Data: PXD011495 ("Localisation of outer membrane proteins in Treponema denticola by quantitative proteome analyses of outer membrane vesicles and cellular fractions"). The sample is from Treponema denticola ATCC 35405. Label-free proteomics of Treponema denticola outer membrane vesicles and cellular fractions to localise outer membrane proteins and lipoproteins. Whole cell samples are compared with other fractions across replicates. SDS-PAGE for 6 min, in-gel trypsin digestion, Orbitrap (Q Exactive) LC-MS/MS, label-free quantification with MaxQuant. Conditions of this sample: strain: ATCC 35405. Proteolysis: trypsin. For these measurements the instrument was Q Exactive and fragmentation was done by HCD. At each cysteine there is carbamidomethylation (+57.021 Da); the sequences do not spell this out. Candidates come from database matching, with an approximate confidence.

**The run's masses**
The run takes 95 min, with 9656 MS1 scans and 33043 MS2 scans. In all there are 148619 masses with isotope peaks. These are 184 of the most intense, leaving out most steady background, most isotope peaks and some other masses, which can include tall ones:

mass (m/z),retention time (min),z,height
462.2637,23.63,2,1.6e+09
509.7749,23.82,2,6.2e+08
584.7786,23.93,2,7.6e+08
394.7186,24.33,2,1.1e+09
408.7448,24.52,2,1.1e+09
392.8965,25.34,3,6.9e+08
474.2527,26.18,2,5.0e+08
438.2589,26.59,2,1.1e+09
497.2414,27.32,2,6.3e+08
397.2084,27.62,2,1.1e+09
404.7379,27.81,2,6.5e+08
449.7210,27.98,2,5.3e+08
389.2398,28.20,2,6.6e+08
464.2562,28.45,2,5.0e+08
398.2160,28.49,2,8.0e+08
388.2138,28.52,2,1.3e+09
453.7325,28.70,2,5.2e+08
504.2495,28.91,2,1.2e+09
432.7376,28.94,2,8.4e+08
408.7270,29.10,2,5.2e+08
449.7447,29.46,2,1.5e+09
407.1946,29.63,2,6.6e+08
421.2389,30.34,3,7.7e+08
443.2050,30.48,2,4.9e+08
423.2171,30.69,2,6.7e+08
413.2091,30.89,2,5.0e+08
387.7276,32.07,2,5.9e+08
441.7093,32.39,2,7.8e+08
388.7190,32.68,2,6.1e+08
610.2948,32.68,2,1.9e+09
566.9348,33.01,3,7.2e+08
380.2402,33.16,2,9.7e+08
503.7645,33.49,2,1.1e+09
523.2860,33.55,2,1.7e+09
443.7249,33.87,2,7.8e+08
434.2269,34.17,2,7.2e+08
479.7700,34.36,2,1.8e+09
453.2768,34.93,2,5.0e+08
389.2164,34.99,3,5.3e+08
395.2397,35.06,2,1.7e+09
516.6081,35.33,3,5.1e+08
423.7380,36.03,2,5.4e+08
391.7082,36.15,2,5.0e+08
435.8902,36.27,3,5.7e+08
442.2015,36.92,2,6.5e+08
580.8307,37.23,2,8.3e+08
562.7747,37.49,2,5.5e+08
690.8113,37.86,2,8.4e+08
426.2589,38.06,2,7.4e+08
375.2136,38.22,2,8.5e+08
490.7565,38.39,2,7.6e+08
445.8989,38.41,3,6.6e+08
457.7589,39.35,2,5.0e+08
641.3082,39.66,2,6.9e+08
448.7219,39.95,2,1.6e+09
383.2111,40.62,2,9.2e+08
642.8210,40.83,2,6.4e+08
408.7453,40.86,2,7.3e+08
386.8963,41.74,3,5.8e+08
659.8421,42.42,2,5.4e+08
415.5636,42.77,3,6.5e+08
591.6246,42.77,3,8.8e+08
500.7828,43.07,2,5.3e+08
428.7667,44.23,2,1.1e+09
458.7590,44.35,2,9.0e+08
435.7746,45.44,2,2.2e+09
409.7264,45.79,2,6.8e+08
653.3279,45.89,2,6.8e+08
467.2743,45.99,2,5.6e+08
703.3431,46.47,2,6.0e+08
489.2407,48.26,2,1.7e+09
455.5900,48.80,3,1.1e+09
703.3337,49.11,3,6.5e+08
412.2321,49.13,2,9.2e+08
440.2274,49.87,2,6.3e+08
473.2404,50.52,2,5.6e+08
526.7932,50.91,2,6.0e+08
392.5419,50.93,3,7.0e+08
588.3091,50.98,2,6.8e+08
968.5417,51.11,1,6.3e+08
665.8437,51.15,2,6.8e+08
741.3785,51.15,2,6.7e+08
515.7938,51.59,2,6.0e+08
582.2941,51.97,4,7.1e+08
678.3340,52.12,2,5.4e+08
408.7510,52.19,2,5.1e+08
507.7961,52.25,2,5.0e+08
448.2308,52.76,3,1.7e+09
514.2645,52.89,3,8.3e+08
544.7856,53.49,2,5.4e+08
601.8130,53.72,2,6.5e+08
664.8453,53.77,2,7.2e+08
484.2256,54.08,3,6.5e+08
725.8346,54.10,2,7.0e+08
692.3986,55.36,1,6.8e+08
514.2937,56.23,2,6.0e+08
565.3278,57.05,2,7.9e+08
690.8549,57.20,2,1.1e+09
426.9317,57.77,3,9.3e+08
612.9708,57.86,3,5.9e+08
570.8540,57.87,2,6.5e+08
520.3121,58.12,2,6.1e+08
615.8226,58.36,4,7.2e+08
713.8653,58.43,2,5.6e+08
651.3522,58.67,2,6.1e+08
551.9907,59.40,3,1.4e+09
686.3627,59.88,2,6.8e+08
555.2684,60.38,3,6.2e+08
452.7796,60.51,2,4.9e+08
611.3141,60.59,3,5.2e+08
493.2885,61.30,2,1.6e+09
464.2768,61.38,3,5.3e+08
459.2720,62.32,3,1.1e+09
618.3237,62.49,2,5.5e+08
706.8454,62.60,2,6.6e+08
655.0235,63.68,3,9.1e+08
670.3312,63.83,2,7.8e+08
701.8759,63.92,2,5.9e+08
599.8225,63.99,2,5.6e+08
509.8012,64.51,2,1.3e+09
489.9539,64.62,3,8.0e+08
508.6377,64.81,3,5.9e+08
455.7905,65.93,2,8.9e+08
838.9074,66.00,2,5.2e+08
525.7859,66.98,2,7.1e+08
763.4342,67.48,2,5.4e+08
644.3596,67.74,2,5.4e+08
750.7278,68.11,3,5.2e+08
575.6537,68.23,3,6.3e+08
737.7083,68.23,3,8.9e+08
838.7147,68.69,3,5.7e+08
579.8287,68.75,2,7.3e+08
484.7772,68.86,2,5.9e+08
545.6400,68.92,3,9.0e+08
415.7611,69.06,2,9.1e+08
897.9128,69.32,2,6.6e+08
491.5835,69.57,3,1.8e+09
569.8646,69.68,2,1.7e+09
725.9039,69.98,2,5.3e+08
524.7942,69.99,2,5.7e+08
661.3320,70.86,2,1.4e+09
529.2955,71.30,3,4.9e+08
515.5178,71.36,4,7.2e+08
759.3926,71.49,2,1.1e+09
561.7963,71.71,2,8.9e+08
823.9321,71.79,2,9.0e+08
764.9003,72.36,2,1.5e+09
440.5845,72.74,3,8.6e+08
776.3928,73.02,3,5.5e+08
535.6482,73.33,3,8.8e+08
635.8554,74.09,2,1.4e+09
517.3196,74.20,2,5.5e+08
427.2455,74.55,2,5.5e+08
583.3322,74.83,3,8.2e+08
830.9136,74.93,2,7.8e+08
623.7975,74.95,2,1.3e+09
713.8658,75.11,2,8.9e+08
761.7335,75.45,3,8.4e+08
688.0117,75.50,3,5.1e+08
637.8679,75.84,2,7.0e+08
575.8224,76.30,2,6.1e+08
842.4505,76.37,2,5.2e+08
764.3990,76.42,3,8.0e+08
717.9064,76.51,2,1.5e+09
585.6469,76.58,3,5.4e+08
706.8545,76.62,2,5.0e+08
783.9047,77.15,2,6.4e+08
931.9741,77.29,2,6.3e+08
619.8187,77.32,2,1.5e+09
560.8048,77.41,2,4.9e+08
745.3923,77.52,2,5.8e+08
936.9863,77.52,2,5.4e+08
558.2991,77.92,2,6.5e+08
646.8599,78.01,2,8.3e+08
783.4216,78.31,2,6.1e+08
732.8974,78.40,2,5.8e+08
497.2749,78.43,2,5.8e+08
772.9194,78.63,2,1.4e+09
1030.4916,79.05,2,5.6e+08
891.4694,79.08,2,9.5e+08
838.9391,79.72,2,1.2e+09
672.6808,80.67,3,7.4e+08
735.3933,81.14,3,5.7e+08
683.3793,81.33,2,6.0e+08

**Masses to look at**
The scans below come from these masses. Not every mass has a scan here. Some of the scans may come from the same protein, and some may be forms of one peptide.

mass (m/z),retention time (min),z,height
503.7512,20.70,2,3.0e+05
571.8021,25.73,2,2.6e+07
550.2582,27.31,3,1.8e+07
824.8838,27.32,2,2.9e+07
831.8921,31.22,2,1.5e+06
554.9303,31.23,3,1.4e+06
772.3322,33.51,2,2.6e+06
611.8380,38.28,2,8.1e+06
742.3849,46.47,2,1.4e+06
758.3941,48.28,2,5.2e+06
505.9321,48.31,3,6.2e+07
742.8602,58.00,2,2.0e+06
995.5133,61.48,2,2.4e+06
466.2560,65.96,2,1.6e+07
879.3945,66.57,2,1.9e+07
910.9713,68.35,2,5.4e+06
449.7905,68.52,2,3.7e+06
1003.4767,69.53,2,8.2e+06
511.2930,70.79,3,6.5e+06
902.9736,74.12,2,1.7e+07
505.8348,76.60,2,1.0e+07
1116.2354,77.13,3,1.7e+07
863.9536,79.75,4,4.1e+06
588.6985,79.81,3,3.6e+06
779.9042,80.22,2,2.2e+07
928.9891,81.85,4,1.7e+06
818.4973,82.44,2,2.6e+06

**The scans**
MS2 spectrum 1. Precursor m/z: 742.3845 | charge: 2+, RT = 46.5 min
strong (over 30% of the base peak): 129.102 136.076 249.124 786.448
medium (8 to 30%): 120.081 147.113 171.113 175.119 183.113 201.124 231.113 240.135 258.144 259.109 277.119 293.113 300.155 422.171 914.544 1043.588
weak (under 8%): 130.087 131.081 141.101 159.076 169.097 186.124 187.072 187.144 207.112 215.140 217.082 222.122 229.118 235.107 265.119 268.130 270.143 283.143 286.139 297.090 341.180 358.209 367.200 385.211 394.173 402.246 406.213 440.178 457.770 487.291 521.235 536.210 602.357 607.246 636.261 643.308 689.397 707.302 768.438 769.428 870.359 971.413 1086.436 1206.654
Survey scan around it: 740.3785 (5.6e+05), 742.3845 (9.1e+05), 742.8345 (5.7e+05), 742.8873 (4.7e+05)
ID: EFYEKPSTVLNR at M+1
Match probability: 0.99
Protein: Small ribosomal subunit protein bS21 (rpsU, Q73JR1)
Fragment annotation: 786.448 = y7, 136.076 = imm. Y, 249.124 = a2, 240.135 = internal EK-18, 277.119 = b2, 201.124 = internal TV, 914.544 = y8, 175.119 = y1, 1043.588 = y9, 293.113 = internal YE, 120.081 = imm. F, 422.171 = b3-18, 183.113 = internal TV-18, 258.144 = internal EK, 259.109 = b2-18, 385.211 = y7-17^2, 265.119 = internal YE-28, 769.428 = y7-17, 689.397 = y6, 1206.654 = y10, 286.139 = internal PST, 268.130 = internal PST-18, 768.438 = y7-18, 402.246 = y3, 440.178 = b3, 602.357 = y5, 457.770 = y8^2

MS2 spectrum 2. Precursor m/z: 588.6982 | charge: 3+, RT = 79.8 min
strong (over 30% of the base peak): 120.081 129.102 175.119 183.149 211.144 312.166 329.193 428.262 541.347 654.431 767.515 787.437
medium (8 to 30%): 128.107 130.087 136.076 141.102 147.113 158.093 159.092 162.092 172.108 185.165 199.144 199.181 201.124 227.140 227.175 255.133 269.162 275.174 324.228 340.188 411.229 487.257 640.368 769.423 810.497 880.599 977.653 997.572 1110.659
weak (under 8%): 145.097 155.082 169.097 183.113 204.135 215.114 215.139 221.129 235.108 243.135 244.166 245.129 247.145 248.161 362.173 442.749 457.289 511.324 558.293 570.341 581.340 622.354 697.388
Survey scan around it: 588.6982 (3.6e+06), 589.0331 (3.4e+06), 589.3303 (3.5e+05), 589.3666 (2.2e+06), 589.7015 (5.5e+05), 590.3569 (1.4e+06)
ID: KTAPLEFPLLILVPGR
Match probability: 0.99
Protein: 5-formyltetrahydrofolate cyclo-ligase (TDE_0992, Q73P08)
Fragment annotation: 541.347 = y5, 329.193 = y3, 120.081 = imm. F, 654.431 = y6, 428.262 = y4, 312.166 = y3-17, 787.437 = b7, 175.119 = y1, 211.144 = internal PL, 767.515 = y7, 183.149 = internal PL-28, 997.572 = b9, 640.368 = b6, 227.175 = internal LL, 199.181 = internal LL-28, 340.188 = internal PLE, 487.257 = internal PLEF, 1110.659 = b10, 324.228 = internal PLL, 769.423 = b7-18, 158.093 = y1-17, 141.102 = internal AP-28, 977.653 = y9, 880.599 = y8, 511.324 = b5, 169.097 = internal AP, 215.139 = internal LE-28, 245.129 = internal FP, 155.082 = internal PG, 215.114 = y2-17, 243.135 = internal LE, 442.749 = b8^2, 622.354 = b6-18

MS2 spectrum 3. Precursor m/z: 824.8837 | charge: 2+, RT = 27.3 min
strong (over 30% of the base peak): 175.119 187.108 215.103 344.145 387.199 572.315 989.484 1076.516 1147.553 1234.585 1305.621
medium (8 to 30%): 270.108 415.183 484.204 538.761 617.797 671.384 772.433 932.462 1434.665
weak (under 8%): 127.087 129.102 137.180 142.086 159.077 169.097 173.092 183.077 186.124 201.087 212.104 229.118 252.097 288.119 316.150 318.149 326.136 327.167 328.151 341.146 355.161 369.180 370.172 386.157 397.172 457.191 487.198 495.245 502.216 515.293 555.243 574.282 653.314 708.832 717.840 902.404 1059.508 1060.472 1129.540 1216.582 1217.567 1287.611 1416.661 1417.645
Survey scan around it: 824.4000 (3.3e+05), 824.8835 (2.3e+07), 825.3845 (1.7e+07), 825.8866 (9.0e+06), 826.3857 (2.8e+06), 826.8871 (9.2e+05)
ID: DVEASASGCTVGKPDR
Match probability: 0.99
Protein: Transketolase (tkt, Q73N48)
Fragment annotation: 187.108 = a2, 215.103 = b2, 387.199 = y3, 1076.516 = y10, 1234.585 = y12, 344.145 = b3, 989.484 = y9, 1147.553 = y11, 175.119 = y1, 572.315 = y5, 1305.621 = y13, 671.384 = y6, 772.433 = y7, 415.183 = b4, 932.462 = y8, 1434.665 = y14, 484.204 = b5-18, 270.108 = internal EAS-18, 538.761 = y10^2, 617.797 = y12^2, 653.314 = y13^2, 515.293 = y4, 229.118 = internal VE, 201.087 = internal EA, 183.077 = internal EA-18, 370.172 = y3-17, 173.092 = internal EA-28, 574.282 = y11^2, 717.840 = y14^2, 1216.582 = y12-18, 502.216 = b5, 159.077 = internal AS, 1416.661 = y14-18, 495.245 = y9^2, 288.119 = internal EAS, 555.243 = b6-18, 186.124 = internal GK, 1217.567 = y12-17, 326.136 = b3-18, 1287.611 = y13-18, 708.832 = y14-18^2, 316.150 = a3, 1417.645 = y14-17, 1129.540 = y11-18, 397.172 = b4-18

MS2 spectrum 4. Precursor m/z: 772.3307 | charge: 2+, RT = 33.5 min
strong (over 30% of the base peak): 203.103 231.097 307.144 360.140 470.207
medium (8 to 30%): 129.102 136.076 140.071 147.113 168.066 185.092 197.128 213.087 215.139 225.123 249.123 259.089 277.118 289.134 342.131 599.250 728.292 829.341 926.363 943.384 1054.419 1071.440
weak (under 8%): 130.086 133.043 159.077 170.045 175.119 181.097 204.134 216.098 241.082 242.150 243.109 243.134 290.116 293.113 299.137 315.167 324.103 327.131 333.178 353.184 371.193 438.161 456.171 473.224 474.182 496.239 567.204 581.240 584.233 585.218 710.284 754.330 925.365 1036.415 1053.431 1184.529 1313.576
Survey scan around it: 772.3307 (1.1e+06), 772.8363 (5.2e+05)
ID: TEELQNTEEYCK
Match probability: 0.99
Protein: 5-formyltetrahydrofolate cyclo-ligase (TDE_0992, Q73P08)
Fragment annotation: 231.097 = b2, 203.103 = a2, 360.140 = b3, 307.144 = y2, 470.207 = y3, 943.384 = y7, 599.250 = y4, 1054.419 = y8-17, 136.076 = imm. Y, 829.341 = y6, 728.292 = y5, 147.113 = y1, 129.102 = y1-18, 342.131 = b3-18, 213.087 = b2-18, 215.139 = internal EL-28, 1071.440 = y8, 225.123 = internal EL-18, 926.363 = y7-17, 289.134 = y2-18, 1184.529 = y9, 242.150 = internal LQ, 581.240 = y4-18, 130.086 = y1-17, 216.098 = internal NT, 1053.431 = y8-18, 133.043 = imm. C(cam), 474.182 = internal NTEE, 1313.576 = y10, 473.224 = b4, 324.103 = internal YC, 353.184 = internal ELQ-18, 290.116 = y2-17, 243.109 = internal QN, 371.193 = internal ELQ, 243.134 = internal EL, 925.365 = y7-18, 710.284 = y5-18, 293.113 = internal EY

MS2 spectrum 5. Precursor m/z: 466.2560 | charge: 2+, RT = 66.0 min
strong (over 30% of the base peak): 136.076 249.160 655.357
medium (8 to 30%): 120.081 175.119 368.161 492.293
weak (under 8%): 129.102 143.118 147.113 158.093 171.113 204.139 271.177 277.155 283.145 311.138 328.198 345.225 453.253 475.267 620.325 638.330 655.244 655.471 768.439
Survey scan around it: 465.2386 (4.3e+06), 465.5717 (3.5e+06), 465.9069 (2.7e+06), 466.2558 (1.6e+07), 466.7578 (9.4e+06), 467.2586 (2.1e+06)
ID: YIYFGIR
Match probability: 0.99
Protein: Transketolase (tkt, Q73N48)
Fragment annotation: 136.076 = imm. Y, 655.357 = y5, 249.160 = a2, 175.119 = y1, 492.293 = y4, 120.081 = imm. F, 368.161 = internal YFG, 328.198 = y3-17, 283.145 = internal YF-28, 345.225 = y3, 143.118 = internal GI-28, 277.155 = b2, 158.093 = y1-17, 768.439 = y6, 475.267 = y4-17, 638.330 = y5-17, 311.138 = internal YF, 171.113 = internal GI, 271.177 = y2-17

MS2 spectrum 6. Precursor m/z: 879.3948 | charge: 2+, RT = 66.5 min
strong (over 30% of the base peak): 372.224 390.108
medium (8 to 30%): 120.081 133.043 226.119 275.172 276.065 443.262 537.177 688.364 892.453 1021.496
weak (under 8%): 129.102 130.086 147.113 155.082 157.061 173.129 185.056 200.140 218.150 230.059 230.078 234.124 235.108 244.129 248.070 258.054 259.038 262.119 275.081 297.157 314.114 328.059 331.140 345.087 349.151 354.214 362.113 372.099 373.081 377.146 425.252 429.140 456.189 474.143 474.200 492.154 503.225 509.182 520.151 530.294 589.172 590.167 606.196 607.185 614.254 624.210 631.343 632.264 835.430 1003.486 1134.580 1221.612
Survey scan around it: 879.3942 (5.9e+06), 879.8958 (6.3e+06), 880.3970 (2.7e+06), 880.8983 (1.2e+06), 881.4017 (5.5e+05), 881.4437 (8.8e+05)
ID: CDNFSIEGFGTSAPGAK
Match probability: 0.99
Protein: Transketolase (tkt, Q73N48)
Fragment annotation: 372.224 = y4, 390.108 = b3, 276.065 = b2, 133.043 = a1, 892.453 = y10, 443.262 = y5, 688.364 = y8, 226.119 = internal APG, 1021.496 = y11, 120.081 = imm. F, 275.172 = y3, 537.177 = b4, 530.294 = y6, 354.214 = y4-18, 1221.612 = y13, 218.150 = y2, 129.102 = y1-18, 373.081 = b3-17, 155.082 = internal PG, 372.099 = b3-18, 509.182 = a4, 234.124 = internal NF-28, 147.113 = y1, 331.140 = internal NFS-18, 262.119 = internal NF, 362.113 = a3, 1134.580 = y12, 258.054 = b2-18, 606.196 = b5-18, 230.078 = internal DN, 835.430 = y9, 631.343 = y7, 607.185 = b5-17, 235.108 = internal FS, 1003.486 = y11-18, 520.151 = b4-17, 248.070 = a2, 130.086 = y1-17, 377.146 = internal DNF, 200.140 = y2-18, 349.151 = internal NFS, 297.157 = internal APGA, 624.210 = b5

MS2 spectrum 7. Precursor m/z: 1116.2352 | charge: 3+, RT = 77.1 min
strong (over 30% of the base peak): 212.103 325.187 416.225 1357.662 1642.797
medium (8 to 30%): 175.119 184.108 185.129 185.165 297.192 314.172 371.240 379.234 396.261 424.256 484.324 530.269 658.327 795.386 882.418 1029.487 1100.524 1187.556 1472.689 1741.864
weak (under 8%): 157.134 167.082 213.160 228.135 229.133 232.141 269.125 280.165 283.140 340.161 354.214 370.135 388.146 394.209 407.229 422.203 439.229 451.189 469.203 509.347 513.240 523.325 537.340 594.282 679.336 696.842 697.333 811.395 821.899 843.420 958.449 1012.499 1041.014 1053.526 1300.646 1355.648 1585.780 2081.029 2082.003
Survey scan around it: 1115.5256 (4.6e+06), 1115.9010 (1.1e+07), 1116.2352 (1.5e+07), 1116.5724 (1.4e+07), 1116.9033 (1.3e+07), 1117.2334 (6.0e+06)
ID: VLPNLVGGSADLEGPNAVGLDGISAFSHQNPSGR at M+1
Match probability: 0.99
Protein: Transketolase (tkt, Q73N48)
Fragment annotation: 212.103 = internal PN, 325.187 = internal LPN, 416.225 = y4, 1642.797 = y16, 1357.662 = y13, 1187.556 = y11, 424.256 = b4, 530.269 = y5, 882.418 = y8, 1472.689 = y14, 185.165 = a2, 658.327 = y6, 795.386 = y7, 1029.487 = y9, 396.261 = a4, 1100.524 = y10, 1741.864 = y17, 184.108 = internal PN-28, 175.119 = y1, 1041.014 = y21^2, 537.340 = b5, 283.140 = internal PNA, 340.161 = internal QNP, 213.160 = b2, 679.336 = y13^2, 269.125 = internal GPN, 1300.646 = y12, 594.282 = y11^2, 2081.029 = y21, 407.229 = b4-17, 439.229 = internal PNAVG, 1012.499 = y20^2, 1585.780 = y15, 821.899 = y16^2, 1355.648 = y28^2, 232.141 = y2, 513.240 = y5-17, 228.135 = internal NL, 509.347 = a5

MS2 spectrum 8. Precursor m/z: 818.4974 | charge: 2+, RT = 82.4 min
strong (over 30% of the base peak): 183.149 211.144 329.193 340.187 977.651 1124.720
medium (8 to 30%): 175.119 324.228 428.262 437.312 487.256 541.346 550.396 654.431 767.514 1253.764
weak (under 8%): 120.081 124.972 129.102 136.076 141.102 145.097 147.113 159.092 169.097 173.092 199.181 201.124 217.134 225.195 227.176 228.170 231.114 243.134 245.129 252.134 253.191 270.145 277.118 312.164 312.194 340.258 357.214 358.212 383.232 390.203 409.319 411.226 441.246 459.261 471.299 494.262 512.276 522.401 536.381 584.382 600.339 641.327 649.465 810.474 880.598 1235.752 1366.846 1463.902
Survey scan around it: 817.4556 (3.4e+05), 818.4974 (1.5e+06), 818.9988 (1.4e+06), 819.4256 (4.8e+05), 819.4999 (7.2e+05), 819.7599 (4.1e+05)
Relative to scan 2, the neutral mass is about 128.09 Da lighter. Recurring here: that scan's y1, y3, y4, y5, y6, y7, y8 and y9. Moved by the same mass: that scan's b5 to 383.232 (b4 here), b6 to 512.276 (b5 here).
ID: TAPLEFPLLILVPGR
Match probability: 0.99
Protein: 5-formyltetrahydrofolate cyclo-ligase (TDE_0992, Q73P08)
Fragment annotation: 977.651 = y9, 340.187 = internal PLE, 183.149 = internal PL-28, 211.144 = internal PL, 329.193 = y3, 1124.720 = y10, 1253.764 = y11, 654.431 = y6, 541.346 = y5, 487.256 = internal PLEF, 428.262 = y4, 324.228 = internal PLL, 767.514 = y7, 437.312 = internal PLLI, 175.119 = y1, 550.396 = internal PLLIL, 1366.846 = y12, 880.598 = y8, 145.097 = a2, 312.164 = y3-17, 1463.902 = y13, 120.081 = imm. F, 173.092 = b2, 270.145 = b3, 649.465 = internal PLLILV, 243.134 = internal LE, 494.262 = b5-18, 227.176 = internal LL, 390.203 = internal LEF, 411.226 = internal APLE, 199.181 = internal LL-28, 1235.752 = y11-18, 471.299 = internal FPLL, 245.129 = internal FP, 358.212 = internal FPL, 169.097 = internal AP, 277.118 = internal EF, 340.258 = internal LLI, 383.232 = b4, 217.134 = internal FP-28, 252.134 = b3-18, 141.102 = internal AP-28, 641.327 = b6-18, 512.276 = b5

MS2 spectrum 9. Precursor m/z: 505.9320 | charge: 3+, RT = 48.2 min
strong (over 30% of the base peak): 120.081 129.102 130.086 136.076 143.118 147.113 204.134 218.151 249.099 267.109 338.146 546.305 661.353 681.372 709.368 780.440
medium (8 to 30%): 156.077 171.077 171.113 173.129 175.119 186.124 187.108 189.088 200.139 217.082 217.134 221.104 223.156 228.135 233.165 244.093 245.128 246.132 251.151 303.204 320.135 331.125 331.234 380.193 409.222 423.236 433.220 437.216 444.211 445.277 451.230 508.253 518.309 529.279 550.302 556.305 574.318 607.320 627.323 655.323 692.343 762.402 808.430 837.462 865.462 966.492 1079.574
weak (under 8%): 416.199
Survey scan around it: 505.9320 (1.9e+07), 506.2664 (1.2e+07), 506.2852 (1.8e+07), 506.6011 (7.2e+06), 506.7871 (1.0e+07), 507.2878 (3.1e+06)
ID: VAEHLGFTSENLAK
Match probability: 0.99
Protein: Transketolase (tkt, Q73N48)
Fragment annotation: 129.102 = y1-18, 120.081 = imm. F, 147.113 = y1, 338.146 = internal AEH, 130.086 = y1-17, 218.151 = y2, 143.118 = a2, 661.353 = y6, 320.135 = internal AEH-18, 200.139 = y2-18, 331.125 = internal SEN, 445.277 = y4, 966.492 = y9, 437.216 = b4, 607.320 = b6, 331.234 = y3, 171.113 = b2, 762.402 = y7, 574.318 = y5, 409.222 = a4, 380.193 = internal EHL, 451.230 = internal AEHL, 1079.574 = y10, 444.211 = internal SENL, 550.302 = b5, 556.305 = y5-18

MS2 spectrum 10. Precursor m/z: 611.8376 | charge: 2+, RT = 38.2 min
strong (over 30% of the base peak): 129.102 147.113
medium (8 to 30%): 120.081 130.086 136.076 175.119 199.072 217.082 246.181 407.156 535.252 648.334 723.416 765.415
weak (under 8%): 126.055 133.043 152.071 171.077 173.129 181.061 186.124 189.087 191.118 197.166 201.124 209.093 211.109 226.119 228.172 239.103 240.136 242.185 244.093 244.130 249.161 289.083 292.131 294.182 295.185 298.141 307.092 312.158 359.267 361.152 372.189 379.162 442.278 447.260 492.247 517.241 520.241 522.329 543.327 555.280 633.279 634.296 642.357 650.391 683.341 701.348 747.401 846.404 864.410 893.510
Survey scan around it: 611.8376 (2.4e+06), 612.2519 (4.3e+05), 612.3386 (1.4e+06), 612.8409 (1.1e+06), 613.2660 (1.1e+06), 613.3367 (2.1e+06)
ID: ESIKN[Deamidated]GAYIVK
Match probability: 0.99
Protein: Transketolase (tkt, Q73N48)
Fragment annotation: 129.102 = y1-18, 147.113 = y1, 130.086 = y1-17, 136.076 = imm. Y, 246.181 = y2, 765.415 = y7, 407.156 = internal N[Deamidated]GAY, 199.072 = b2-18, 217.082 = b2, 244.093 = internal N[Deamidated]GA, 893.510 = y8, 372.189 = internal KN[Deamidated]GA, 650.391 = y6, 864.410 = b8, 292.131 = internal GAY, 359.267 = y3, 312.158 = b3-18, 189.087 = a2, 846.404 = b8-18, 228.172 = y2-18, 683.341 = b7-18, 701.348 = b7, 447.260 = y8^2, 555.280 = b5-18, 522.329 = y4

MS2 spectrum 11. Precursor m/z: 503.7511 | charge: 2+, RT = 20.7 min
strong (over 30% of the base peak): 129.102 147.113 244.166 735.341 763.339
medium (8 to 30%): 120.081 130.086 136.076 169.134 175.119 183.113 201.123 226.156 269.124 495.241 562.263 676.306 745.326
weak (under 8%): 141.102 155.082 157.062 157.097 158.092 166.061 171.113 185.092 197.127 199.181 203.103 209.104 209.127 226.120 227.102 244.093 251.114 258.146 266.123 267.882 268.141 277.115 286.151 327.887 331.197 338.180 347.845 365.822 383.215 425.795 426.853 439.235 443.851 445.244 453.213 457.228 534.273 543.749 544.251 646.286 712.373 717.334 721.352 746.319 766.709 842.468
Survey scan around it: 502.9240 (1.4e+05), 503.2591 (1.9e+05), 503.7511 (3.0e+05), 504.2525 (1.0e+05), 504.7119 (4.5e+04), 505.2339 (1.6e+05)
ID: ERFENSPK
Match probability: 0.99
Protein: Transketolase (tkt, Q73N48)
Fragment annotation: 129.102 = y1-18, 244.166 = y2, 735.341 = a6, 147.113 = y1, 763.339 = b6, 676.306 = b5, 130.086 = y1-17, 745.326 = b6-18, 562.263 = b4, 226.156 = y2-18, 495.241 = parent-17^2, 120.081 = imm. F, 269.124 = b2-17, 286.151 = b2, 721.352 = y6, 268.141 = b2-18, 244.093 = internal EN, 544.251 = b4-18, 331.197 = y3, 439.235 = y7^2, 445.244 = y4, 185.092 = internal SP, 157.097 = internal SP-28

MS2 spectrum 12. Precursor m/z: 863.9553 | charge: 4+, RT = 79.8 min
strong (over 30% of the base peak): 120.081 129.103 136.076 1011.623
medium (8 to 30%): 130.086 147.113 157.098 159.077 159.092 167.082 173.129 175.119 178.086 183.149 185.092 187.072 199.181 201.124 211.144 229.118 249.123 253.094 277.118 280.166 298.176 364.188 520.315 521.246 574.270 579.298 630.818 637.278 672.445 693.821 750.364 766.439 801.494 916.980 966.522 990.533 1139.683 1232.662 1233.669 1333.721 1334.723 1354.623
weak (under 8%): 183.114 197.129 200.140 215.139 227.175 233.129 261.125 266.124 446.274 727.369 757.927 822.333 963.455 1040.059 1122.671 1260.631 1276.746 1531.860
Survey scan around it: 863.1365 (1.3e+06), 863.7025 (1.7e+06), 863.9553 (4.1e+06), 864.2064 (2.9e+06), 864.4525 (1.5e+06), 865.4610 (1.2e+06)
ID: LPSIYVFTHDSIFVGEDGPTHQPIELLASLR at M+1
Match probability: 0.90
Protein: Transketolase (tkt, Q73N48)
Fragment annotation: 1011.623 = y9, 136.076 = imm. Y, 120.081 = imm. F, 129.103 = internal VG-28, 185.092 = internal PS, 175.119 = y1, 183.149 = a2, 201.124 = internal SI, 1139.683 = y10, 211.144 = b2, 280.166 = b3-18, 298.176 = b3, 766.439 = y14^2, 167.082 = internal PS-18, 173.129 = internal SI-28, 916.980 = y17^2, 157.098 = internal VG, 672.445 = y6, 199.181 = internal LL-28, 159.077 = internal AS, 364.188 = internal SIY, 249.123 = internal FT, 187.072 = internal GE, 801.494 = y7, 253.094 = internal HD, 630.818 = b11^2, 966.522 = y18^2, 1122.671 = y10-17, 446.274 = y4, 1276.746 = y11, 757.927 = y14-17^2, 1040.059 = y19^2, 1260.631 = b11, 266.124 = internal HQ, 227.175 = internal LL, 1531.860 = y14, 183.114 = internal SI-18

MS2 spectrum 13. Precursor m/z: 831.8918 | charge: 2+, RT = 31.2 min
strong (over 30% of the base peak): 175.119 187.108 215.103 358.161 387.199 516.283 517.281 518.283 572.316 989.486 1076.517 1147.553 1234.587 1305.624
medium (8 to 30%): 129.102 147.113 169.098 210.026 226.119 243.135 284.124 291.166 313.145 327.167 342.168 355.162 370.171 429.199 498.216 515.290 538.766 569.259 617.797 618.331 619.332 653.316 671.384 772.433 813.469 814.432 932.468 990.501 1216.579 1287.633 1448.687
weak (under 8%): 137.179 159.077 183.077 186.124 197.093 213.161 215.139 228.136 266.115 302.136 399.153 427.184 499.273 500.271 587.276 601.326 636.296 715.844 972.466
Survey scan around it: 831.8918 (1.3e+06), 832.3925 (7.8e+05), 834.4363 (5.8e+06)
Compared with scan 3, the neutral mass is about 14.02 Da heavier. The peaks in common include that scan's y9, y10, y10^2, y11, y12, y12^2, y13 and y13^2. Moved by the same mass: that scan's b3 to 358.161, b4 to 429.199, y14 to 1448.687.
ID: DVE[Methyl]ASASGCTVGKPDR
Match probability: 0.90
Protein: Transketolase (tkt, Q73N48)
Fragment annotation: 1234.587 = y12, 358.161 = b3, 1076.517 = y10, 187.108 = a2, 387.199 = y3, 1305.624 = y13, 1147.553 = y11, 175.119 = y1, 989.486 = y9, 572.316 = y5, 215.103 = b2, 429.199 = b4, 772.433 = y7, 284.124 = internal E[Methyl]AS-18, 671.384 = y6, 498.216 = b5-18, 1448.687 = y14, 932.468 = y8, 515.290 = y4, 617.797 = y12^2, 370.171 = y3-17, 653.316 = y13^2, 569.259 = b6-18, 243.135 = internal VE[Methyl], 1216.579 = y12-18, 538.766 = y10^2, 186.124 = internal GK, 159.077 = internal AS, 715.844 = y14-18^2, 197.093 = b2-18, 302.136 = internal E[Methyl]AS, 972.466 = y9-17, 215.139 = internal VE[Methyl]-28

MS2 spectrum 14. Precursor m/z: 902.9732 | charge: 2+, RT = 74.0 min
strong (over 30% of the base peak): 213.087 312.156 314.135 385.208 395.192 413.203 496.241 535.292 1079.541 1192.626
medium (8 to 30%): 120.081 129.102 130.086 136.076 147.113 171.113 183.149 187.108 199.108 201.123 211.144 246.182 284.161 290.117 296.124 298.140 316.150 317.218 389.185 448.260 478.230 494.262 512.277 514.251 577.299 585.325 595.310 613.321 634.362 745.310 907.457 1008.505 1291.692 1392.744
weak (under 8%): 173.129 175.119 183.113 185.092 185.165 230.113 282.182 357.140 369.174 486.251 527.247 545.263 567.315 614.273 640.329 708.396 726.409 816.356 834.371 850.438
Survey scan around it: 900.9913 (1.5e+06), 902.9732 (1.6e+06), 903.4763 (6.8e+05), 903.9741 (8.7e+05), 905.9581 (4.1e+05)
ID: TPDVTVLATGSEVSMAVK
Match probability: 0.99
Protein: Transketolase (tkt, Q73N48)
Fragment annotation: 314.135 = b3, 213.087 = internal PD, 312.156 = internal PDV, 395.192 = b4-18, 413.203 = b4, 496.241 = b5-18, 535.292 = y5, 385.208 = a4, 1079.541 = y11, 1192.626 = y12, 1008.505 = y10, 595.310 = b6-18, 199.108 = b2, 171.113 = a2, 129.102 = y1-18, 514.251 = b5, 1392.744 = y14, 147.113 = y1, 907.457 = y9, 296.124 = b3-18, 634.362 = y6, 201.123 = internal VT, 448.260 = y4, 317.218 = y3, 298.140 = internal DVT-18, 246.182 = y2, 187.108 = internal VS, 613.321 = b6, 1291.692 = y13, 389.185 = internal VSMA, 290.117 = internal SMA, 130.086 = y1-17, 316.150 = internal DVT, 585.325 = a6, 850.438 = y8, 173.129 = internal VT-28, 230.113 = internal ATG, 185.092 = internal PD-28, 726.409 = b7, 183.113 = internal VT-18, 708.396 = b7-18

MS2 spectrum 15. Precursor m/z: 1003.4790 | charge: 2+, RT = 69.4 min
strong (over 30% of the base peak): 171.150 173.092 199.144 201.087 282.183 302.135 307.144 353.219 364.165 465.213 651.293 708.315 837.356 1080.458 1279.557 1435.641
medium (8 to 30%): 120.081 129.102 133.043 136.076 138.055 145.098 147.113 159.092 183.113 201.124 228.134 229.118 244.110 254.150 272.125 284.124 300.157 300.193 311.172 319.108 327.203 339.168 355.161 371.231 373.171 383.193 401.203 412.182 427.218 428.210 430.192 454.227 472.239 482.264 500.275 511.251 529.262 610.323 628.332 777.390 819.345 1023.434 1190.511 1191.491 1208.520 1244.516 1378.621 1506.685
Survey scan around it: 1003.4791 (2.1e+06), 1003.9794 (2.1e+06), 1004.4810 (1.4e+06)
ID: VVTAEAGVAQGWEGWTGCK
Match probability: 0.99
Protein: Transketolase (tkt, Q73N48)
Fragment annotation: 708.315 = y6, 465.213 = y4, 1080.458 = y9, 1279.557 = y11, 199.144 = b2, 364.165 = y3, 171.150 = a2, 837.356 = y7, 173.092 = internal TA, 302.135 = internal TAE, 282.183 = b3-18, 1435.641 = y13, 651.293 = y5, 307.144 = y2, 353.219 = b4-18, 201.087 = internal AE, 1191.491 = y10-17, 401.203 = internal VTAE, 300.193 = b3, 129.102 = y1-18, 145.098 = internal TA-28, 628.332 = b7, 1506.685 = y14, 1023.434 = y8, 373.171 = internal TAEA, 147.113 = y1, 159.092 = imm. W, 228.134 = internal AGV, 272.125 = internal AEA, 201.124 = internal VT, 1208.520 = y10, 610.323 = b7-18, 819.345 = y7-18, 244.110 = internal GW, 183.113 = internal VT-18, 133.043 = imm. C(cam), 284.124 = internal TAE-18, 500.275 = b5, 1190.511 = y10-18, 371.231 = b4, 482.264 = b5-18, 319.108 = internal TGC, 1378.621 = y12

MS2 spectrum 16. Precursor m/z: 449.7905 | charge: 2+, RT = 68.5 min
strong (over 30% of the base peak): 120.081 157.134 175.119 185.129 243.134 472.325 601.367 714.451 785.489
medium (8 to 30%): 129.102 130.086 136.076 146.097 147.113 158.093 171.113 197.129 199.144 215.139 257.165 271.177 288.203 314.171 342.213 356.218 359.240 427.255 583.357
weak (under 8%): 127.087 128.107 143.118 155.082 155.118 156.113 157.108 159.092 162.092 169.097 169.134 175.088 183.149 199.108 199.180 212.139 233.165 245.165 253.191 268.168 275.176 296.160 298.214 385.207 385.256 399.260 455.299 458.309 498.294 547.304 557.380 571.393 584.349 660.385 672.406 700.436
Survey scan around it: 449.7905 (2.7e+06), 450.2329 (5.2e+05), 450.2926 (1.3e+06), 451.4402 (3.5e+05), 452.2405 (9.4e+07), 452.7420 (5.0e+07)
ID: IAIELAIR
Match probability: 0.99
Protein: Methyltransferase domain-containing protein (TDE_2499, Q73JT6)
Fragment annotation: 157.134 = a2, 601.367 = y5, 472.325 = y4, 714.451 = y6, 185.129 = b2, 785.489 = y7, 175.119 = y1, 243.134 = internal IE, 314.171 = internal AIE, 215.139 = internal IE-28, 271.177 = y2-17, 359.240 = y3, 427.255 = b4, 158.093 = y1-17, 583.357 = y5-18, 342.213 = y3-17, 288.203 = y2, 356.218 = internal IEL, 455.299 = y4-17, 298.214 = b3, 296.160 = internal AIE-18, 399.260 = a4, 157.108 = y1-18

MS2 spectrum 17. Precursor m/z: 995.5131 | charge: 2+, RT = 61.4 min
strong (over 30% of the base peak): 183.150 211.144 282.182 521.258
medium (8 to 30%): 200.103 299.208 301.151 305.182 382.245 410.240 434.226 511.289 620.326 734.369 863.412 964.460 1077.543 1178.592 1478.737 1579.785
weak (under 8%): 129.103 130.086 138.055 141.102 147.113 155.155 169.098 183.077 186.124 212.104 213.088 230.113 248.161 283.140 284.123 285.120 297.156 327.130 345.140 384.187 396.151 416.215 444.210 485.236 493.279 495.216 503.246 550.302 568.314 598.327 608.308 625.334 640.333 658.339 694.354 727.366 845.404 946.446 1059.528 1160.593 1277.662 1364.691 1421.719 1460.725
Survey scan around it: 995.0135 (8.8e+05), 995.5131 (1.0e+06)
ID: unidentified

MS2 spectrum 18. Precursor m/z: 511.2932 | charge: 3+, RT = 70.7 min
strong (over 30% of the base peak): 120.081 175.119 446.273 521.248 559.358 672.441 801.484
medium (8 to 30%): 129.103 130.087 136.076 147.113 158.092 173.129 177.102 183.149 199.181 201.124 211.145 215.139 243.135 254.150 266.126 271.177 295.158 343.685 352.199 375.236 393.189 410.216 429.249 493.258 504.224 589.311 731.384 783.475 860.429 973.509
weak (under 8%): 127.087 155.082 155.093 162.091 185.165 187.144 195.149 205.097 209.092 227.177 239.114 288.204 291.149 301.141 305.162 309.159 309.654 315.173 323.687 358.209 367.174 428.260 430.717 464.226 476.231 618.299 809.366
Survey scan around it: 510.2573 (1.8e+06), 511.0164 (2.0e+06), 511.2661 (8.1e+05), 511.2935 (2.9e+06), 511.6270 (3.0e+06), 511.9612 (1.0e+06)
ID: GPTHQPIELLASLR
Match probability: 0.99
Protein: Transketolase (tkt, Q73N48)
Fragment annotation: 446.273 = y4, 175.119 = y1, 559.358 = y5, 521.248 = b5, 672.441 = y6, 801.484 = y7, 375.236 = y3, 183.149 = internal PI-28, 158.092 = y1-17, 266.126 = internal HQ, 201.124 = internal SL, 173.129 = internal SL-28, 860.429 = b8, 215.139 = internal IE-28, 199.181 = internal LL-28, 783.475 = y7-18, 271.177 = y2-17, 429.249 = y4-17, 731.384 = b7, 393.189 = b4, 211.145 = internal PI, 243.135 = internal IE, 973.509 = b9, 504.224 = b5-17, 358.209 = y3-17, 430.717 = b8^2, 127.087 = a2, 227.177 = internal LL, 309.654 = b6^2, 239.114 = internal TH, 618.299 = b6, 155.082 = b2, 301.141 = b6-17^2, 464.226 = internal PTHQ, 288.204 = y2, 428.260 = y4-18, 367.174 = internal THQ

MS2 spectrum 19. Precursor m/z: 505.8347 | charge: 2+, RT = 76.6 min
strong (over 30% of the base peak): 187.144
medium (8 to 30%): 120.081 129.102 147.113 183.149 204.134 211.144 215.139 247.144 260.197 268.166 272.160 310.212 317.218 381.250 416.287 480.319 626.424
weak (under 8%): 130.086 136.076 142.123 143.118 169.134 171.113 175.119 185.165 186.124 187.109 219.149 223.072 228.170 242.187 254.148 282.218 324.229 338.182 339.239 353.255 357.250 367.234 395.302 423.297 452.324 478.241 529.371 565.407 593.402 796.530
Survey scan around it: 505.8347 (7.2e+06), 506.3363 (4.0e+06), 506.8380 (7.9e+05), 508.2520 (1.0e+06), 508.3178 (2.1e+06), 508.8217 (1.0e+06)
ID: TIGLPLVLGK
Match probability: 0.99
Protein: 5-formyltetrahydrofolate cyclo-ligase (TDE_0992, Q73P08)
Fragment annotation: 187.144 = a2, 211.144 = internal LP, 310.212 = internal PLV, 626.424 = y6, 317.218 = y3, 272.160 = b3, 215.139 = b2, 183.149 = internal LP-28, 129.102 = y1-18, 480.319 = internal PLVLG, 204.134 = y2, 147.113 = y1, 268.166 = internal GLP, 381.250 = internal IGLP, 416.287 = y4, 796.530 = y8, 143.118 = internal IG-28, 367.234 = b4-18, 423.297 = internal LPLV, 130.086 = y1-17, 186.124 = y2-18, 171.113 = internal IG, 529.371 = y5, 187.109 = y2-17, 254.148 = b3-18, 324.229 = internal LPL

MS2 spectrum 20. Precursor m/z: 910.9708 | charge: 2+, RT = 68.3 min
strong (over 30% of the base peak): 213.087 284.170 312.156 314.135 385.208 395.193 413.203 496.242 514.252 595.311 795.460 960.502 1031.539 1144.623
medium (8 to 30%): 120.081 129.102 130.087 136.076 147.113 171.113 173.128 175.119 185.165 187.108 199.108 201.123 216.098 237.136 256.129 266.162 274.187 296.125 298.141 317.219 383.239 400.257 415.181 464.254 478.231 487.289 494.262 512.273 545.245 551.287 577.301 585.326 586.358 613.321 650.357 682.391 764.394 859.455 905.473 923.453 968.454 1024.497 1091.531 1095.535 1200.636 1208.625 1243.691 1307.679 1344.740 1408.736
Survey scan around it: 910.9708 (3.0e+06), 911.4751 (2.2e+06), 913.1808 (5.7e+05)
Relative to scan 14, this peptide measures about 16.00 Da heavier. Recurring here: that scan's b2, b3, b4, b5, b6, y1 and y3. Moved by the same mass: scan 14's y4 to 464.254, y5 to 551.287, y6 to 650.357, y9 to 923.453, y10 to 1024.497.
ID: TPDVTVLATGSEVSM[Oxidation]AVK
Match probability: 0.99
Protein: Transketolase (tkt, Q73N48)
Fragment annotation: 314.135 = b3, 213.087 = internal PD, 312.156 = internal PDV, 395.193 = b4-18, 413.203 = b4, 385.208 = a4, 496.242 = b5-18, 1031.539 = y11-64, 1144.623 = y12-64, 514.252 = b5, 595.311 = b6-18, 960.502 = y10-64, 129.102 = y1-18, 551.287 = y5, 1095.535 = y11, 487.289 = y5-64, 1208.625 = y12, 859.455 = y9-64, 199.108 = b2, 1344.740 = y14-64, 1024.497 = y10, 147.113 = y1, 171.113 = a2, 613.321 = b6, 296.125 = b3-18, 923.453 = y9, 1243.691 = y13-64, 187.108 = internal VS, 201.123 = internal VT, 586.358 = y6-64, 400.257 = y4-64, 585.326 = a6, 650.357 = y6, 1408.736 = y14, 130.087 = y1-17, 317.219 = y3, 512.273 = internal PDVTV, 464.254 = y4, 1307.679 = y13, 173.128 = internal VT-28

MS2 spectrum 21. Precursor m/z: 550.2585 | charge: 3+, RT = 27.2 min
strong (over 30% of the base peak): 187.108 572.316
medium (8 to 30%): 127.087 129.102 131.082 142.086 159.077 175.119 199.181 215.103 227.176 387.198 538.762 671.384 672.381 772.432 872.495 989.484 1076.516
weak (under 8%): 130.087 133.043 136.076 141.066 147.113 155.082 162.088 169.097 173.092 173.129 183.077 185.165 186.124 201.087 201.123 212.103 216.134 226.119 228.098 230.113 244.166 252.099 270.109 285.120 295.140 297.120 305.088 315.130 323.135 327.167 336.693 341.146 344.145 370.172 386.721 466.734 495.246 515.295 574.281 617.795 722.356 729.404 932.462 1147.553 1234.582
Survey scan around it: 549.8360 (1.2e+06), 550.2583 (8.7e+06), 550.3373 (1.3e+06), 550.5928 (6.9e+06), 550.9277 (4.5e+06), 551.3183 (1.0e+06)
Same neutral mass as scan 3, at another charge and at about the same time. Recurring here: scan 3's y9, y9^2, y10, y10^2, y11, y11^2, y12 and y12^2.
ID: DVEASASGCTVGKPDR
Match probability: 0.99
Protein: Transketolase (tkt, Q73N48)
Fragment annotation: 187.108 = a2, 572.316 = y5, 387.198 = y3, 175.119 = y1, 215.103 = b2, 772.432 = y7, 671.384 = y6, 989.484 = y9, 1076.516 = y10, 538.762 = y10^2, 159.077 = internal AS, 131.082 = internal AS-28, 173.092 = internal EA-28, 932.462 = y8, 344.145 = b3, 495.246 = y9^2, 183.077 = internal EA-18, 133.043 = imm. C(cam), 201.087 = internal EA, 201.123 = internal TV, 370.172 = y3-17, 574.281 = y11^2, 617.795 = y12^2, 515.295 = y4, 186.124 = internal GK, 212.103 = internal ASA-18, 1147.553 = y11, 173.129 = internal TV-28, 466.734 = y8^2, 1234.582 = y12, 141.066 = internal AS-18, 230.113 = internal ASA, 386.721 = y7^2

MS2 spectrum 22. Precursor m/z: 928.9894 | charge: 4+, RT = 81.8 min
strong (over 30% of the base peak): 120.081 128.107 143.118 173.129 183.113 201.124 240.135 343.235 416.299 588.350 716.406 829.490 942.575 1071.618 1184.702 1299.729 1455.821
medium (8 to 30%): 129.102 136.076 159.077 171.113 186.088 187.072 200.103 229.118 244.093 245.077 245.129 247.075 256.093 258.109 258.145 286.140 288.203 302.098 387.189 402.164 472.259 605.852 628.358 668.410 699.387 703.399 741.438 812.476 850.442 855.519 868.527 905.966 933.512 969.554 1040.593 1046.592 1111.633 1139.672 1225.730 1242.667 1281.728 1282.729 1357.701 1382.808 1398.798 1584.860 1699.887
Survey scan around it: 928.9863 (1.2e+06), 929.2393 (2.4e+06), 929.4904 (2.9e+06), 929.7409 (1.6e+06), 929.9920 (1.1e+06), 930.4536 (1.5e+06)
ID: VTGIDLIRPFLNAAMDSAQDEGVDIELIQGDLRK
Match probability: 0.99
Protein: Methyltransferase domain-containing protein (TDE_2499, Q73JT6)
Fragment annotation: 416.299 = y3, 716.406 = y6, 240.135 = b3-18, 201.124 = b2, 173.129 = a2, 1299.729 = y11, 829.490 = y7, 1071.618 = y9, 942.575 = y8, 588.350 = y5, 1455.821 = y13, 1184.702 = y10, 143.118 = internal GI-28, 183.113 = b2-18, 120.081 = imm. F, 699.387 = y6-17, 868.527 = b8, 258.145 = b3, 1699.887 = y15, 286.140 = internal GID, 387.189 = internal TGID, 129.102 = y1-18, 1584.860 = y14, 187.072 = internal EG, 244.093 = internal QD, 1282.729 = y11-18 13C, 1281.728 = y11-18, 229.118 = internal ID, 302.098 = internal DEG, 247.075 = internal MD, 245.077 = internal DE, 1398.798 = y12, 159.077 = internal TG, 245.129 = internal PF, 402.164 = internal DSAQ, 905.966 = y16-17^2, 171.113 = internal GI, 1225.730 = b11, 200.103 = internal AQ, 472.259 = internal PFLN, 186.088 = internal NA, 850.442 = y15^2

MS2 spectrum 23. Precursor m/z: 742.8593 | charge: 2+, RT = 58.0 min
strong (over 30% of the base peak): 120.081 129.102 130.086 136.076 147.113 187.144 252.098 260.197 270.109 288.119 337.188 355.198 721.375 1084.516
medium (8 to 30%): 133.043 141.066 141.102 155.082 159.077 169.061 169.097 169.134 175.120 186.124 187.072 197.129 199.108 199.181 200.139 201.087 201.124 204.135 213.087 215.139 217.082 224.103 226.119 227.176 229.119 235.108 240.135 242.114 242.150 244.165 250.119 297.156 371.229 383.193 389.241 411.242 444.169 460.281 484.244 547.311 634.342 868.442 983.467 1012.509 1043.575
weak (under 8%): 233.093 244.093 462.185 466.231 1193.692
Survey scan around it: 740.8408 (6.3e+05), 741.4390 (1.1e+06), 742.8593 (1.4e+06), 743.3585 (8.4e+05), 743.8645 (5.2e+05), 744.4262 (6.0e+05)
ID: EGTITDFSSSAELK
Match probability: 0.99
Protein: Internalin-related protein (TDE_0593, Q73Q51)
Fragment annotation: 129.102 = y1-18, 270.109 = b3-18, 120.081 = imm. F, 288.119 = b3, 147.113 = y1, 1084.516 = y10, 187.144 = internal TI-28, 130.086 = y1-17, 721.375 = y7, 260.197 = y2, 215.139 = internal TI, 169.061 = b2-18, 187.072 = b2, 868.442 = y8, 983.467 = y9, 634.342 = y6, 371.229 = y3-18, 159.077 = a2, 460.281 = y4, 547.311 = y5, 389.241 = y3, 217.082 = internal TD, 197.129 = internal TI-18, 484.244 = b5-18, 383.193 = b4-18, 201.087 = internal AE, 235.108 = internal FS

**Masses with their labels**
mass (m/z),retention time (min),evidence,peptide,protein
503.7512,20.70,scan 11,ERFENSPK,tkt
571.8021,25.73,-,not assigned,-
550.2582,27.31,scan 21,DVEASASGCTVGKPDR,tkt
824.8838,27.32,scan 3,DVEASASGCTVGKPDR,tkt
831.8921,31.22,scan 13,DVE[Methyl]ASASGCTVGKPDR,tkt
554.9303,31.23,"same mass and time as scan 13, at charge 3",DVE[Methyl]ASASGCTVGKPDR,tkt
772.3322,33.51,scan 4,TEELQNTEEYCK,5-formyltetrahydrofolate cyclo-ligase (Q73P08)
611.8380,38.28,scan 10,ESIKN[Deamidated]GAYIVK,tkt
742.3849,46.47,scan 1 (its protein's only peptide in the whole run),EFYEKPSTVLNR at M+1,rpsU (rests on one peptide)
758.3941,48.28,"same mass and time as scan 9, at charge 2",VAEHLGFTSENLAK,tkt
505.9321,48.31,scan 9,VAEHLGFTSENLAK,tkt
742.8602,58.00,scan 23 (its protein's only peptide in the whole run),EGTITDFSSSAELK,Internalin-related protein (Q73Q51) (rests on one peptide)
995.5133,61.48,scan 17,not assigned,-
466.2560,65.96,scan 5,YIYFGIR,tkt
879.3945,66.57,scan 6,CDNFSIEGFGTSAPGAK,tkt
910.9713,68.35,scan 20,TPDVTVLATGSEVSM[Oxidation]AVK,tkt
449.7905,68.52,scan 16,IAIELAIR,Methyltransferase domain-containing protein (Q73JT6)
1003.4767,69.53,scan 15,VVTAEAGVAQGWEGWTGCK,tkt
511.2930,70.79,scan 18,GPTHQPIELLASLR,tkt
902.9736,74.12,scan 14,TPDVTVLATGSEVSMAVK,tkt
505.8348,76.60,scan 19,TIGLPLVLGK,5-formyltetrahydrofolate cyclo-ligase (Q73P08)
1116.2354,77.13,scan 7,VLPNLVGGSADLEGPNAVGLDGISAFSHQNPSGR at M+1,tkt
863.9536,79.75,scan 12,LPSIYVFTHDSIFVGEDGPTHQPIELLASLR at M+1,tkt
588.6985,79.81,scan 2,KTAPLEFPLLILVPGR,5-formyltetrahydrofolate cyclo-ligase (Q73P08)
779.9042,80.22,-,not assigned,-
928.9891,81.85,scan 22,VTGIDLIRPFLNAAMDSAQDEGVDIELIQGDLRK,Methyltransferase domain-containing protein (Q73JT6)
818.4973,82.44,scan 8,TAPLEFPLLILVPGR,5-formyltetrahydrofolate cyclo-ligase (Q73P08)

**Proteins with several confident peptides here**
- Scans 2, 4, 8 and 19: 4 peptides of 5-formyltetrahydrofolate cyclo-ligase (TDE_0992, Q73P08). These scans cover residues 41-52, 92-101 and 144-159 of its 229 residues.
- Scans 3, 5, 6, 7, 9, 10, 11, 12, 13, 14, 15, 18, 20 and 21: 11 peptides of Transketolase (tkt, Q73N48). These scans cover residues 370-410, 453-483, 535-579, 598-605 and 621-670 of its 675 residues.
- Scans 16 and 22: 2 peptides of Methyltransferase domain-containing protein (TDE_2499, Q73JT6). These scans cover residues 62-69 and 73-106 of its 253 residues.